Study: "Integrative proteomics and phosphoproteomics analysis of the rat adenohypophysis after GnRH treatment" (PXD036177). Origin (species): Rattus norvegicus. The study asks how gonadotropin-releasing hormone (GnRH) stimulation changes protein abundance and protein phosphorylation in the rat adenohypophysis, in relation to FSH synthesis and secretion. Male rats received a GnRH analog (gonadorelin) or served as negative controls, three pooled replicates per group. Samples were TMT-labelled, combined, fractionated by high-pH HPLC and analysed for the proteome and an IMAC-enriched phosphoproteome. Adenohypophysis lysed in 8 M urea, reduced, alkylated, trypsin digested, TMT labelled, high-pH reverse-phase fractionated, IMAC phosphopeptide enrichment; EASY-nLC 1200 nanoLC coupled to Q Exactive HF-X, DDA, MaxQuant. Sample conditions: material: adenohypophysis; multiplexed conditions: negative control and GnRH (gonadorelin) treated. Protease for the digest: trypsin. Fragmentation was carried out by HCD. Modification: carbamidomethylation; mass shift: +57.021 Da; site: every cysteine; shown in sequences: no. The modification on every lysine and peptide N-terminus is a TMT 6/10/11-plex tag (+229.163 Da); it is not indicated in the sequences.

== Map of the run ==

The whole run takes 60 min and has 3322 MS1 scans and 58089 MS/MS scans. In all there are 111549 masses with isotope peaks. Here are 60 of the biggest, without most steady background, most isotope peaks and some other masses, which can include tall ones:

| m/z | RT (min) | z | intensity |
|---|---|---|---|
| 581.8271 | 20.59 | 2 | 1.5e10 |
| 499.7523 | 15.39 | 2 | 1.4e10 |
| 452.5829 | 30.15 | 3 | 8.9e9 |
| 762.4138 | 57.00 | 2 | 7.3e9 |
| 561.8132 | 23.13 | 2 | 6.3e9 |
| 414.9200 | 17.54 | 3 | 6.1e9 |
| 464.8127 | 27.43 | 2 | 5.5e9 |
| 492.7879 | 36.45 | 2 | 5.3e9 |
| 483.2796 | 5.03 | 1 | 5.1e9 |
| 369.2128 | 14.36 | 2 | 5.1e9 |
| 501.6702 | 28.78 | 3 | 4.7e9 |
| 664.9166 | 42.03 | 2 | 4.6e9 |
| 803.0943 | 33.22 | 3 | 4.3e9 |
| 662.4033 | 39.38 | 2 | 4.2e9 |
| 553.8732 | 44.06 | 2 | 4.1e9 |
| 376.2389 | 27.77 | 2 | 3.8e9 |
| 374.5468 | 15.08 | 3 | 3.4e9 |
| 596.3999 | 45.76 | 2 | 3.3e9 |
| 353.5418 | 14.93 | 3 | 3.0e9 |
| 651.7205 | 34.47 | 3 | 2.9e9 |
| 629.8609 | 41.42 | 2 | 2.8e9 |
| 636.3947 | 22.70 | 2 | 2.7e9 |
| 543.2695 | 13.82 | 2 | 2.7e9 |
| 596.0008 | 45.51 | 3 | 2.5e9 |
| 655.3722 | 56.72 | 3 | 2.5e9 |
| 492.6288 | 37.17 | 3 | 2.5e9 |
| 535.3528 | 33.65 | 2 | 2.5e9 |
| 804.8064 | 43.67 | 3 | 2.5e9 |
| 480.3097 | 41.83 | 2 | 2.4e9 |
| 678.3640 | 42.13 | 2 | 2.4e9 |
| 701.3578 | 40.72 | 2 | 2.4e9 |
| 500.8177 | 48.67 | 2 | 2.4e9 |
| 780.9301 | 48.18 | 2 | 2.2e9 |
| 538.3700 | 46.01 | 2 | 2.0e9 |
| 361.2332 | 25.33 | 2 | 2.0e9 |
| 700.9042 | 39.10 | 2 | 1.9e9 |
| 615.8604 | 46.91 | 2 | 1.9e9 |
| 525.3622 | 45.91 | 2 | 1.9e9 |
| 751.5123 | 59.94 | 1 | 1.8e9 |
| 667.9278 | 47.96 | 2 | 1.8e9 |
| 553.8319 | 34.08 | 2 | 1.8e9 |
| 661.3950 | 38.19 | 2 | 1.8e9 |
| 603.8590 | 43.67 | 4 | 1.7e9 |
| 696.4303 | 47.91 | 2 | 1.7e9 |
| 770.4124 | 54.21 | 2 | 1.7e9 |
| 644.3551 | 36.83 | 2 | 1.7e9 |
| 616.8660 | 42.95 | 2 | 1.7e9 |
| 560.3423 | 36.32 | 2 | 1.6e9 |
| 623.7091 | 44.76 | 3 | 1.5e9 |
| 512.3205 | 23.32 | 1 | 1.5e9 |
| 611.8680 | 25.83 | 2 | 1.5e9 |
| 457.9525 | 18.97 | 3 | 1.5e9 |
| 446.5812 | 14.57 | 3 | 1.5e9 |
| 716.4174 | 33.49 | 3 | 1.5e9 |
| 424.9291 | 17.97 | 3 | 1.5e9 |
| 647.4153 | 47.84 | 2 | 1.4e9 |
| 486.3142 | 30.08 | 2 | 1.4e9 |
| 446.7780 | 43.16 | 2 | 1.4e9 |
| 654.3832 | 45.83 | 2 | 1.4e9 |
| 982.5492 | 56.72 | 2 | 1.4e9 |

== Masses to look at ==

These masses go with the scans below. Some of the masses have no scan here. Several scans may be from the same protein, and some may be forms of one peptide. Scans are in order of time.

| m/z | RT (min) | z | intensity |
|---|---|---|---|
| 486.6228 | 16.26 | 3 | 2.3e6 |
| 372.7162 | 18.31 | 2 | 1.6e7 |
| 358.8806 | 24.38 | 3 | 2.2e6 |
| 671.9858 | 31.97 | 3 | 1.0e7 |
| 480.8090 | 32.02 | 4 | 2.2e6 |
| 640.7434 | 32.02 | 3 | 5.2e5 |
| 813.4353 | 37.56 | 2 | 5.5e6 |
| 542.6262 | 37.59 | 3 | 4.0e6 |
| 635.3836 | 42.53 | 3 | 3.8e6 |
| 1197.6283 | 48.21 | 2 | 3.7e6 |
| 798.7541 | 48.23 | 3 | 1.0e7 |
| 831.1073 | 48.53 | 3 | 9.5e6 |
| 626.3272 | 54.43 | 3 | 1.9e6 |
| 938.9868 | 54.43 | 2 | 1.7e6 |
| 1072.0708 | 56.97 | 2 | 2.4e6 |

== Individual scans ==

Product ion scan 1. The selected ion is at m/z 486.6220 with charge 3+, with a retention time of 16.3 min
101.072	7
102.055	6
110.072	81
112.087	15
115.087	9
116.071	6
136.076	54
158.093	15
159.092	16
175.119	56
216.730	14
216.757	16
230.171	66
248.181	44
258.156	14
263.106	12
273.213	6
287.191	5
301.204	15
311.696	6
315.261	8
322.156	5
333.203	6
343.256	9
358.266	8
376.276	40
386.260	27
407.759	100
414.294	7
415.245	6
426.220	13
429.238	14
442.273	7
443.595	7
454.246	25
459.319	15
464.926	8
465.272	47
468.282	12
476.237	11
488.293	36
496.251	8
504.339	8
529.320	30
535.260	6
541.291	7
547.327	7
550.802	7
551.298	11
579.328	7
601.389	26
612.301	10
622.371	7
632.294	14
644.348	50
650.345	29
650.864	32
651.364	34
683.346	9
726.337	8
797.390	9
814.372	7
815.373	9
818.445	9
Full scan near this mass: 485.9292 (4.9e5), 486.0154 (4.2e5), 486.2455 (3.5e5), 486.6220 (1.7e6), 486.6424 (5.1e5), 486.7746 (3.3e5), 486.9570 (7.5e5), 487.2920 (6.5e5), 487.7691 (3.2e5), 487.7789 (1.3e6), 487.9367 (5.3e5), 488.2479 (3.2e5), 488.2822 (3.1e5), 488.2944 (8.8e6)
Candidates, best first: {"AIDN[+0.9840]GRPQK": "99%"}
From: FAT atypical cadherin 1 (Fat1, A0A8I6AQL3)
Fragment ions: immonium Q = 101.072, immonium R-NH3 = 112.087, tag ion = 230.171, a1 = 273.213, b1 = 301.204, y1-H2O = 358.266, y1 = 376.276, y5^2+ = 407.759, b2 = 414.294, b6^2+ = 429.238, y6^2+ = 465.272, y2 = 504.339, b3 = 529.320, y8^2+ = 579.328, y3 = 601.389, b4 = 644.348

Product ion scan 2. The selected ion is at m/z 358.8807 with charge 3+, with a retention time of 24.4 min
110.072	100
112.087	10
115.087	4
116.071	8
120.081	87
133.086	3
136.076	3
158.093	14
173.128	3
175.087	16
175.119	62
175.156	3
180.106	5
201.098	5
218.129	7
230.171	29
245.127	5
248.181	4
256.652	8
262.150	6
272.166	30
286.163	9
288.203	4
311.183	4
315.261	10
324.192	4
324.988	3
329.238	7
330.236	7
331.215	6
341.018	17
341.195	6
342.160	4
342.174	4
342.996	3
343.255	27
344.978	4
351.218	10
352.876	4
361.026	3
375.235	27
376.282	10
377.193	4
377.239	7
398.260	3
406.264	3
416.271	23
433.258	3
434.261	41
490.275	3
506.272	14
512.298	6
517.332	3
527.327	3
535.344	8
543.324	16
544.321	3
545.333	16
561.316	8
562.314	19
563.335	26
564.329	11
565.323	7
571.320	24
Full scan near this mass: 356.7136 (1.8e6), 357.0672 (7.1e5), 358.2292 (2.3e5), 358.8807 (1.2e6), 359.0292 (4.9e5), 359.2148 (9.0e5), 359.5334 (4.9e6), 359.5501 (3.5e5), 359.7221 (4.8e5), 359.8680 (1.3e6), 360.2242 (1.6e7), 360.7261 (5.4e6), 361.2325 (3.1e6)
Candidates, best first: {"VSFHSLR": "99%"}
From: FAT atypical cadherin 1 (Fat1, A0A8I6AQL3)
Fragment ions: immonium H = 110.072, immonium R-NH3 = 112.087, immonium F = 120.081, y1-NH3 = 158.093, y1 = 175.119, tag ion = 230.171, y4^2+ = 256.652, y2 = 288.203, b1 = 329.238, precursor-H2O^3+ = 352.876, y3 = 375.235, b2-H2O = 398.260, b2 = 416.271, y4 = 512.298, a3 = 535.344, b3-H2O = 545.333, b3 = 563.335

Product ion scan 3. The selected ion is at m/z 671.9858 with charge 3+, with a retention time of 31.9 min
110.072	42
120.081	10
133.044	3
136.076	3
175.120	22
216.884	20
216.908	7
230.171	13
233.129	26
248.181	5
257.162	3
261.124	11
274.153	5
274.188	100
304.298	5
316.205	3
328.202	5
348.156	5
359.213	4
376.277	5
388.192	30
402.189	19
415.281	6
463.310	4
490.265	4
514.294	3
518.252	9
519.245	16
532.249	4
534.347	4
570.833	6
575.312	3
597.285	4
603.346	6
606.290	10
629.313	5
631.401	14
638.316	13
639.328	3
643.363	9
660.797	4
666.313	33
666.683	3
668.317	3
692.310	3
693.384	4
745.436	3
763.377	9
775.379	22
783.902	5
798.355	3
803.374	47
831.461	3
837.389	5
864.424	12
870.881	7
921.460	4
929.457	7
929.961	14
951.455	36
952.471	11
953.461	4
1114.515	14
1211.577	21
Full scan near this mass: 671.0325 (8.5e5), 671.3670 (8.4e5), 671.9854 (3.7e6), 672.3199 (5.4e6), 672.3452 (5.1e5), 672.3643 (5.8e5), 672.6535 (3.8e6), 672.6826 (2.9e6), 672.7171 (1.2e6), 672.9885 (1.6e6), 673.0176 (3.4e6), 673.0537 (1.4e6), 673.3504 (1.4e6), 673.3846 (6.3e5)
Candidates, best first: {"ECFHPYSTCITDVR": "99%"}
From: N-acylneuraminate-9-phosphatase (Nanp, Q5M969)
Fragment ions: immonium H = 110.072, immonium F = 120.081, immonium C(cam) = 133.044, immonium Y = 136.076, y1 = 175.120, tag ion = 230.171, internal-PY-CO = 233.129, y2-NH3 = 257.162, internal-PY = 261.124, y2 = 274.188, internal-PYS = 348.156, b1 = 359.213, b4^2+ = 402.189, y4 = 490.265, b2 = 519.245, b6^2+ = 532.249, y10-H2O^2+ = 597.285, y5 = 603.346, y10^2+ = 606.290, a3 = 638.316, b3 = 666.313, y6 = 763.377, a4 = 775.379, b4 = 803.374, y7 = 864.424, b12^2+ = 870.881, y8 = 951.455, y9 = 1114.515, y10 = 1211.577

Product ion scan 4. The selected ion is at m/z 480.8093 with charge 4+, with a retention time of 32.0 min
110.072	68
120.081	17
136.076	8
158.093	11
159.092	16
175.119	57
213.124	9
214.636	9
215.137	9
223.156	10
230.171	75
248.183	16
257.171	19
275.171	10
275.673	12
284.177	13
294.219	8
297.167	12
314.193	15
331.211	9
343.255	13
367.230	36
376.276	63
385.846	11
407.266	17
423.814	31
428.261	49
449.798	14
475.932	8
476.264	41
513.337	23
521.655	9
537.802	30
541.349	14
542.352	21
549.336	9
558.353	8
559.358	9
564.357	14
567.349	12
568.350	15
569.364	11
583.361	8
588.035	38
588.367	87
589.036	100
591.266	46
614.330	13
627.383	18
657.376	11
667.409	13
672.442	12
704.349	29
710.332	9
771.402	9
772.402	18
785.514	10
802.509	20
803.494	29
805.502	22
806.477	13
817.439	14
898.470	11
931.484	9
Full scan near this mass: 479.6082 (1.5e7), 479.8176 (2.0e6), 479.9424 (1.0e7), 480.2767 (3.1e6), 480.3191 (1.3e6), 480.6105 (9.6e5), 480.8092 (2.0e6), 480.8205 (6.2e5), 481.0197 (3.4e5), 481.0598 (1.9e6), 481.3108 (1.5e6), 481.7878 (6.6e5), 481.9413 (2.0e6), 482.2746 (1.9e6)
Candidates, best first: {"KAWDDLKK": "90%"}
From: F-box only protein 3 (Fbxo3, D4ABP9)
Fragment ions: immonium W = 159.092, tag ion = 230.171, b1^2+ = 294.219, y1 = 376.276, y3^2+ = 423.814, b5^2+ = 537.802

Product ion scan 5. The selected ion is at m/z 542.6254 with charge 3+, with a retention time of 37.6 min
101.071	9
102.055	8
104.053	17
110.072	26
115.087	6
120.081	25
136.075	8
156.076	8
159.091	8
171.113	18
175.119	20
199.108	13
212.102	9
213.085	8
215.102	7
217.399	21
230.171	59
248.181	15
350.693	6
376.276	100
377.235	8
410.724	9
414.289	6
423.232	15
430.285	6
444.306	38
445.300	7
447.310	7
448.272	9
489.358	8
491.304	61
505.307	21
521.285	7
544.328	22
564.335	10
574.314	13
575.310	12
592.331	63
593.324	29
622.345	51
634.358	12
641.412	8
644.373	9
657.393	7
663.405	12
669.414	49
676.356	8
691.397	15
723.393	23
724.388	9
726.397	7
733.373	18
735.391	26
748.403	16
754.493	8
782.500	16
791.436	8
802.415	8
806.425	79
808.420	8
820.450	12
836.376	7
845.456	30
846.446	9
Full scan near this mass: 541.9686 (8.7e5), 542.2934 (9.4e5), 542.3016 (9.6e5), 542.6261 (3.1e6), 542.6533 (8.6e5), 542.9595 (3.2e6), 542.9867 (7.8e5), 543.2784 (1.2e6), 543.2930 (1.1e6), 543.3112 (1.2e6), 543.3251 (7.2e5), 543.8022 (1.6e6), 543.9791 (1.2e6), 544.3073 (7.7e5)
Candidates, best first: {"FAGSVDPTMDK": "99%"}
From: Argininosuccinate lyase (Asl, P20673)
Fragment ions: immonium M = 104.053, immonium F = 120.081, internal-PT-CO = 171.113, internal-PT = 199.108, internal-DP = 213.085, internal-VD = 215.102, tag ion = 230.171, y1 = 376.276, b1 = 377.235, y5^2+ = 410.724, b2 = 448.272, y2 = 491.304, a4 = 564.335, b4-H2O = 574.314, b4 = 592.331, y3 = 622.345, a5 = 663.405, b5 = 691.397, y4 = 723.393, b6 = 806.425, y5 = 820.450
Apparently also in the isolation window: TLPQLPNEEK (3+, m/z 542.99): b2 = 444.306, y3 = 634.358, b4 = 669.414, y4 = 748.403, b5 = 782.500, y5 = 845.456

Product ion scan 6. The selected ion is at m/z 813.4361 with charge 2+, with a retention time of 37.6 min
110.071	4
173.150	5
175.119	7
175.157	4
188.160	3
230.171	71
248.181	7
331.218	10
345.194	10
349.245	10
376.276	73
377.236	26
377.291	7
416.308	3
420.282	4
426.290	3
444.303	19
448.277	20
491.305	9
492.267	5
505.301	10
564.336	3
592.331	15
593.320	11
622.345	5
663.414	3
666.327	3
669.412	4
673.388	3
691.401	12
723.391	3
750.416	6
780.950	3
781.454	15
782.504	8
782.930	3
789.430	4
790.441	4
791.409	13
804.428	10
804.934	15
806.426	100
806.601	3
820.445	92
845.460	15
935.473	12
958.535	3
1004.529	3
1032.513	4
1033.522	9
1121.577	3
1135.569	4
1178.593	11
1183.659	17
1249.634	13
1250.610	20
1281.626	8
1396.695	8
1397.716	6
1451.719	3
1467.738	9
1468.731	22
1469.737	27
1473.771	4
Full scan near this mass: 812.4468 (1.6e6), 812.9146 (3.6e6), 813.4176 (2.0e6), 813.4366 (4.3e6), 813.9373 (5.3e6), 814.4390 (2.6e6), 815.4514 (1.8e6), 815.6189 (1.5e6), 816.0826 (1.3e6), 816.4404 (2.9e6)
Same neutral mass as scan 5, at another charge and at about the same time. The peaks in common include scan 5's b4, b5, b6, y1, y2, y3, y4 and y5.
Candidates, best first: {"FAGSVDPTMDK": "99%"}
From: Argininosuccinate lyase (Asl, P20673)
Fragment ions: tag ion = 230.171, a1 = 349.245, y1 = 376.276, b1 = 377.236, a2 = 420.282, b2 = 448.277, y2 = 491.305, b3 = 505.301, a4 = 564.336, b4 = 592.331, y3 = 622.345, b5-H2O = 673.388, b5 = 691.401, y4 = 723.391, precursor-H2O^2+ = 804.428, precursor-H2O^2+ iso1 = 804.934, b6 = 806.426, y5 = 820.445, y6 = 935.473, b8 = 1004.529, y8 = 1121.577, b9 = 1135.569, y9 = 1178.593, y10 = 1249.634

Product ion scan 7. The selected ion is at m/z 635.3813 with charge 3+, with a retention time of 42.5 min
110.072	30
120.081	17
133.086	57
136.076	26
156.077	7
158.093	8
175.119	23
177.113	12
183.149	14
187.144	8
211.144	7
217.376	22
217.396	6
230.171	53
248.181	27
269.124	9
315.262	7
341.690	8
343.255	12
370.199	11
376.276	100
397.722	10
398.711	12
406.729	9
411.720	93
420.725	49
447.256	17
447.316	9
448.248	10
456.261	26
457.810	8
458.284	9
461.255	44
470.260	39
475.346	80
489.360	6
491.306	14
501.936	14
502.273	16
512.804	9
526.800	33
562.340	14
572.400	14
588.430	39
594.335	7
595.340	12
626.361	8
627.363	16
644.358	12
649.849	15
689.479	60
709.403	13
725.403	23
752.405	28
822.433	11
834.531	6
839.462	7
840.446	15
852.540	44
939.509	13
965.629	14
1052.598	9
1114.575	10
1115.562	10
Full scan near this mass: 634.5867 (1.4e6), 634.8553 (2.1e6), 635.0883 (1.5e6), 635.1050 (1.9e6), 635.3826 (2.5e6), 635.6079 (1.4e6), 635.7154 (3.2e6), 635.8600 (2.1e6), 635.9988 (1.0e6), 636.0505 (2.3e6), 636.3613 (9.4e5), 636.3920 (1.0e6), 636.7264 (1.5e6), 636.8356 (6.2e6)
Candidates, best first: {"VEHSGTVLYTLVK": "99%"}
From: FAT atypical cadherin 1 (Fat1, A0A8I6AQL3)
Fragment ions: immonium H = 110.072, immonium Y = 136.076, tag ion = 230.171, b4^2+ = 341.690, b5^2+ = 370.199, y1 = 376.276, b6-H2O^2+ = 411.720, b6^2+ = 420.725, b2 = 458.284, b7-H2O^2+ = 461.255, b7^2+ = 470.260, y2 = 475.346, b8^2+ = 526.800, y3 = 588.430, b3 = 595.340, b10-H2O^2+ = 649.849, y4 = 689.479, b6-H2O = 822.433, y5-H2O = 834.531, b6 = 840.446, y5 = 852.540, b7 = 939.509, y6 = 965.629, b8 = 1052.598

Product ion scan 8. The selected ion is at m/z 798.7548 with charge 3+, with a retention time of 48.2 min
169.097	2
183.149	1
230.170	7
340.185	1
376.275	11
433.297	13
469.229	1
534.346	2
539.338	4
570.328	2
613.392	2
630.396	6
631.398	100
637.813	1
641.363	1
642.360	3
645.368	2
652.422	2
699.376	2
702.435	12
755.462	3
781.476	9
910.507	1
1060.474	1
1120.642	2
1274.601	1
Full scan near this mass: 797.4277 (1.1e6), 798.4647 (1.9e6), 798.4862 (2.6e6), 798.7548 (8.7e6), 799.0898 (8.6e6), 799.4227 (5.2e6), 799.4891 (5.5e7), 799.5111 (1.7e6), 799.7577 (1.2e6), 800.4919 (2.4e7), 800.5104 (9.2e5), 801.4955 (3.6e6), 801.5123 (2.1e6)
Candidates, best first: {"YYGGESSSITPLEELYK": "90%"}
From: Rab GDP dissociation inhibitor alpha (Gdi1, P50398)
Fragment ions: tag ion = 230.170, y1 = 376.275, y2 = 539.338, y3 = 652.422, y5 = 910.507, b8 = 1060.474, y7 = 1120.642, b10 = 1274.601

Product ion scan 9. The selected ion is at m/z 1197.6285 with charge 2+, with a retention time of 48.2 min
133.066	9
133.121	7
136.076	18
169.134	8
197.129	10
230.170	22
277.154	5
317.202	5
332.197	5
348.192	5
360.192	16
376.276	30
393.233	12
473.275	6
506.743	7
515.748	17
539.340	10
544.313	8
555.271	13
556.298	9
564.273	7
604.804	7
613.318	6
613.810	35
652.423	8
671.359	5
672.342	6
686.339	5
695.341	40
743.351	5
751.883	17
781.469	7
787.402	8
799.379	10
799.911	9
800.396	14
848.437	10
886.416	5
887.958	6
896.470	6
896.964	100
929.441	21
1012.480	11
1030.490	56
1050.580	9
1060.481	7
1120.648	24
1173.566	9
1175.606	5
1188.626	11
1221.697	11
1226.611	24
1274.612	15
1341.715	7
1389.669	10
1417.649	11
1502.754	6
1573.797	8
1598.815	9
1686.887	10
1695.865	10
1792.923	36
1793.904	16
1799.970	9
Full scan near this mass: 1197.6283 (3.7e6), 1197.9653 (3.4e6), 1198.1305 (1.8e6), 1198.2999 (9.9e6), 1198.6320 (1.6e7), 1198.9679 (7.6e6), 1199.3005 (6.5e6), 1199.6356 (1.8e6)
The same neutral mass as scan 8, in a different charge state and at about the same time. Recurring here: scan 8's b8, b10, y1, y2, y3 and y7.
Candidates, best first: {"YYGGESSSITPLEELYK": "99%"}
From: Rab GDP dissociation inhibitor alpha (Gdi1, P50398)
Fragment ions: immonium Y = 136.076, tag ion = 230.170, y1 = 376.276, b1 = 393.233, y2 = 539.340, b2 = 556.298, b3 = 613.318, y3 = 652.423, y4 = 781.469, b5 = 799.379, b6 = 886.416, b8 = 1060.481, y7 = 1120.648, b9 = 1173.566, precursor-H2O^2+ = 1188.626, y8 = 1221.697, b10 = 1274.612

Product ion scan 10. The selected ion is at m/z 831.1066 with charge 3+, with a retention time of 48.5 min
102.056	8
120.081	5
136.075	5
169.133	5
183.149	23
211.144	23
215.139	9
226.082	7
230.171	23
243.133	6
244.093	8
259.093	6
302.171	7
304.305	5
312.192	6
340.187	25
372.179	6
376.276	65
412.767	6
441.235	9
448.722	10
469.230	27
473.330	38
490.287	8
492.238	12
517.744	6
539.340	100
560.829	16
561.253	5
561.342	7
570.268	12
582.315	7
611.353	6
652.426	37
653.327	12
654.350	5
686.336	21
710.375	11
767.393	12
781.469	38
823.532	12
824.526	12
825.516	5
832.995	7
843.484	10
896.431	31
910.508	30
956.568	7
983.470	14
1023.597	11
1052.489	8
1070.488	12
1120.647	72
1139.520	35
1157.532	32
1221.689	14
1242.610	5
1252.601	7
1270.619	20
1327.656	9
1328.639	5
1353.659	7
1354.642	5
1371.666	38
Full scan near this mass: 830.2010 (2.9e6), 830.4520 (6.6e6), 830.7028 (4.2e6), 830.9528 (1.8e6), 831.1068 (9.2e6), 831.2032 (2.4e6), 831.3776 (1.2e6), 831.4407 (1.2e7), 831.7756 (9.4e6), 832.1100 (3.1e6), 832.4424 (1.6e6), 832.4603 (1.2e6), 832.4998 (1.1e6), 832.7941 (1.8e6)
Compared with scan 8, this peptide measures about 97.06 Da heavier. Shared peaks include scan 8's y1, y2, y3, y5 and y7. Moved by the same mass: scan 8's b8 to 1157.532 (b9 here), b10 to 1371.666 (b11 here).
Candidates, best first: {"PYYGGESSSITPLEELYK": "99%"}
From: Rab GDP dissociation inhibitor alpha (Gdi1, P50398)
Fragment ions: immonium E = 102.056, immonium Y = 136.075, internal-PL-CO = 183.149, internal-PL = 211.144, internal-IT = 215.139, internal-GGE-H2O = 226.082, tag ion = 230.171, internal-LE = 243.133, internal-GGE = 244.093, internal-EE = 259.093, internal-SIT = 302.171, internal-ITP = 312.192, internal-PLE = 340.187, internal-LEE = 372.179, y1 = 376.276, internal-TPLE = 441.235, internal-PLEE = 469.230, b2 = 490.287, y2 = 539.340, y7^2+ = 560.829, internal-PLEEL = 582.315, y8^2+ = 611.353, y3 = 652.426, b4 = 710.375, b5 = 767.393, y4 = 781.469, b6 = 896.431, y5 = 910.508, b7 = 983.470, y6 = 1023.597, b8-H2O = 1052.489, b8 = 1070.488, y7 = 1120.647, b9-H2O = 1139.520, b9 = 1157.532, y8 = 1221.689, b10-H2O = 1252.601, b10 = 1270.619, b11-H2O = 1353.659, b11 = 1371.666

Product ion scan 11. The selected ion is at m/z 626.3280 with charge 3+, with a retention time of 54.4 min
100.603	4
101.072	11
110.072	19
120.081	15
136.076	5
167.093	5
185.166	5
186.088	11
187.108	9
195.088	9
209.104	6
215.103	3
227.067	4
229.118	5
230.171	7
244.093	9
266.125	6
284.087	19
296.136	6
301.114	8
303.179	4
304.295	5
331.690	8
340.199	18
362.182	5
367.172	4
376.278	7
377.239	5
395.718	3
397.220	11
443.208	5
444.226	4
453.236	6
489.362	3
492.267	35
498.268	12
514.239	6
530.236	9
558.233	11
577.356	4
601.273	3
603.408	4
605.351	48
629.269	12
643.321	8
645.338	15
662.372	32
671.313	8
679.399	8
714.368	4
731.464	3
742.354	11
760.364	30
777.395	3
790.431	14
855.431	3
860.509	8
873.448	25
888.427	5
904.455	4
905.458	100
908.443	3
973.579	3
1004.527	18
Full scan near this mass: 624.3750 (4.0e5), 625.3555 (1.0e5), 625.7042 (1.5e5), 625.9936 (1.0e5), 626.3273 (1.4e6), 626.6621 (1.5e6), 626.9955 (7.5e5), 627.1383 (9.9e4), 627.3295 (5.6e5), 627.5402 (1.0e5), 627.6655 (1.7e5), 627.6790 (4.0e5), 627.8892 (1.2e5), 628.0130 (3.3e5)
Candidates, best first: {"FDLGQDVIDFTGHAL": "99%"}
From: Rab GDP dissociation inhibitor alpha (Gdi1, P50398)
Fragment ions: immonium Q = 101.072, immonium H = 110.072, immonium F = 120.081, internal-GH-CO = 167.093, internal-GQ = 186.088, internal-DV-CO = 187.108, internal-GH = 195.088, internal-HA = 209.104, internal-DV = 215.103, internal-DL = 229.118, tag ion = 230.171, internal-QD = 244.093, internal-GHA = 266.125, internal-TGH = 296.136, internal-GQD = 301.114, y3 = 340.199, internal-TGHA = 367.172, b1 = 377.239, y4 = 397.220, internal-FTGH = 443.208, b2 = 492.267, y5 = 498.268, a3 = 577.356, b3 = 605.351, y6 = 645.338, b4 = 662.372, y7-H2O = 742.354, y7 = 760.364, b5 = 790.431, y8-H2O = 855.431, y8 = 873.448, b6-NH3 = 888.427, b6 = 905.458, b7 = 1004.527

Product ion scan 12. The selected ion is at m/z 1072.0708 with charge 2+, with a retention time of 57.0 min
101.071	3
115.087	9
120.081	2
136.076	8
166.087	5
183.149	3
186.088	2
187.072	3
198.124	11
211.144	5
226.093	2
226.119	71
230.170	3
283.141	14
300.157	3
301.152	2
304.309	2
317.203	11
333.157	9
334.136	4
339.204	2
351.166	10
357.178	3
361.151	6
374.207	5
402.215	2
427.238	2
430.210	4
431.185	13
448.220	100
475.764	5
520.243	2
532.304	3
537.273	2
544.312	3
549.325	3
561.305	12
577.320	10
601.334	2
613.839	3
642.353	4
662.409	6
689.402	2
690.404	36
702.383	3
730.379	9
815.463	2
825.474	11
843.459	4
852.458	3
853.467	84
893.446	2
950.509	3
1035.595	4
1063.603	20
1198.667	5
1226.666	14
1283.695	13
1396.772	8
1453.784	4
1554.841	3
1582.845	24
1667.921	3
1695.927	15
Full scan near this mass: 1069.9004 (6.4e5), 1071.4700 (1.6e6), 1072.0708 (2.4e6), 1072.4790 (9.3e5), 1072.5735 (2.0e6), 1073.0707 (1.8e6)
Candidates, best first: {"SPYLYPLYGLGELPQGF": "99%"}
From: Rab GDP dissociation inhibitor alpha (Gdi1, P50398) (or a close relative)
Fragment ions: immonium Q = 101.071, immonium F = 120.081, immonium Y = 136.076, y1 = 166.087, internal-PL-CO = 183.149, internal-QG = 186.088, internal-GE = 187.072, internal-PQ-CO = 198.124, internal-PL = 211.144, internal-PQ = 226.119, tag ion = 230.170, internal-PQG = 283.141, internal-LGE = 300.157, b1 = 317.203, y3-H2O = 333.157, y3-NH3 = 334.136, internal-LPQ = 339.204, y3 = 351.166, internal-GLGE = 357.178, internal-PYL = 374.207, y4-H2O = 430.210, y4 = 448.220, internal-PYLY = 537.273, internal-PLYGL = 544.312, a3 = 549.325, y5 = 561.305, b3 = 577.320, internal-PLYGLG = 601.334, a4 = 662.409, b4 = 690.404, a5 = 825.474, b5 = 853.467, b6 = 950.509, b7 = 1063.603, a8 = 1198.667, b8 = 1226.666, b9 = 1283.695, b10 = 1396.772, b11 = 1453.784, a12 = 1554.841, b12 = 1582.845, a13 = 1667.921, b13 = 1695.927

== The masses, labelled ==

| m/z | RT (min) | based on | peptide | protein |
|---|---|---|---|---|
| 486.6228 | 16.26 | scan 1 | AIDN[+0.9840]GRPQK | Fat1 |
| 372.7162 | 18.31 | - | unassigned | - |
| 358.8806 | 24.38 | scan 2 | VSFHSLR | Fat1 |
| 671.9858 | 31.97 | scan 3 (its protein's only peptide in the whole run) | ECFHPYSTCITDVR | Nanp (rests on one peptide) |
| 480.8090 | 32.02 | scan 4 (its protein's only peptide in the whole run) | KAWDDLKK | Fbxo3 (rests on one peptide) |
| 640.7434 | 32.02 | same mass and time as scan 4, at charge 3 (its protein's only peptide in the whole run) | KAWDDLKK | Fbxo3 (rests on one peptide) |
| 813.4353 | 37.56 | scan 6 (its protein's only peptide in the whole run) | FAGSVDPTMDK | Asl (rests on one peptide) |
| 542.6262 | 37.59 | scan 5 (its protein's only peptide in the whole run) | FAGSVDPTMDK | Asl (rests on one peptide) |
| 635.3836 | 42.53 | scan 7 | VEHSGTVLYTLVK | Fat1 |
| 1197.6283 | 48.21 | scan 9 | YYGGESSSITPLEELYK | Gdi1 |
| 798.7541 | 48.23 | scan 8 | YYGGESSSITPLEELYK | Gdi1 |
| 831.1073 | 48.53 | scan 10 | PYYGGESSSITPLEELYK | Gdi1 |
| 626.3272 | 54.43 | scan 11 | FDLGQDVIDFTGHAL | Gdi1 |
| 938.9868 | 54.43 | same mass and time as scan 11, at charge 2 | FDLGQDVIDFTGHAL | Gdi1 |
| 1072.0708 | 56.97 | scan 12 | SPYLYPLYGLGELPQGF | Gdi1 (or a close relative) |

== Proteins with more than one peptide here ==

- Scans 1, 2 and 7: 3 peptides of FAT atypical cadherin 1 (Fat1, A0A8I6AQL3). These scans cover residues 639-645, 1328-1336 and 2751-2763 of its 4644 residues.
- Scans 8, 9, 10, 11 and 12: 4 peptides of Rab GDP dissociation inhibitor alpha (Gdi1, P50398). These scans cover residues 37-54, 175-189 and 222-238 of its 447 residues. 1 of the peptides could also come from a close relative.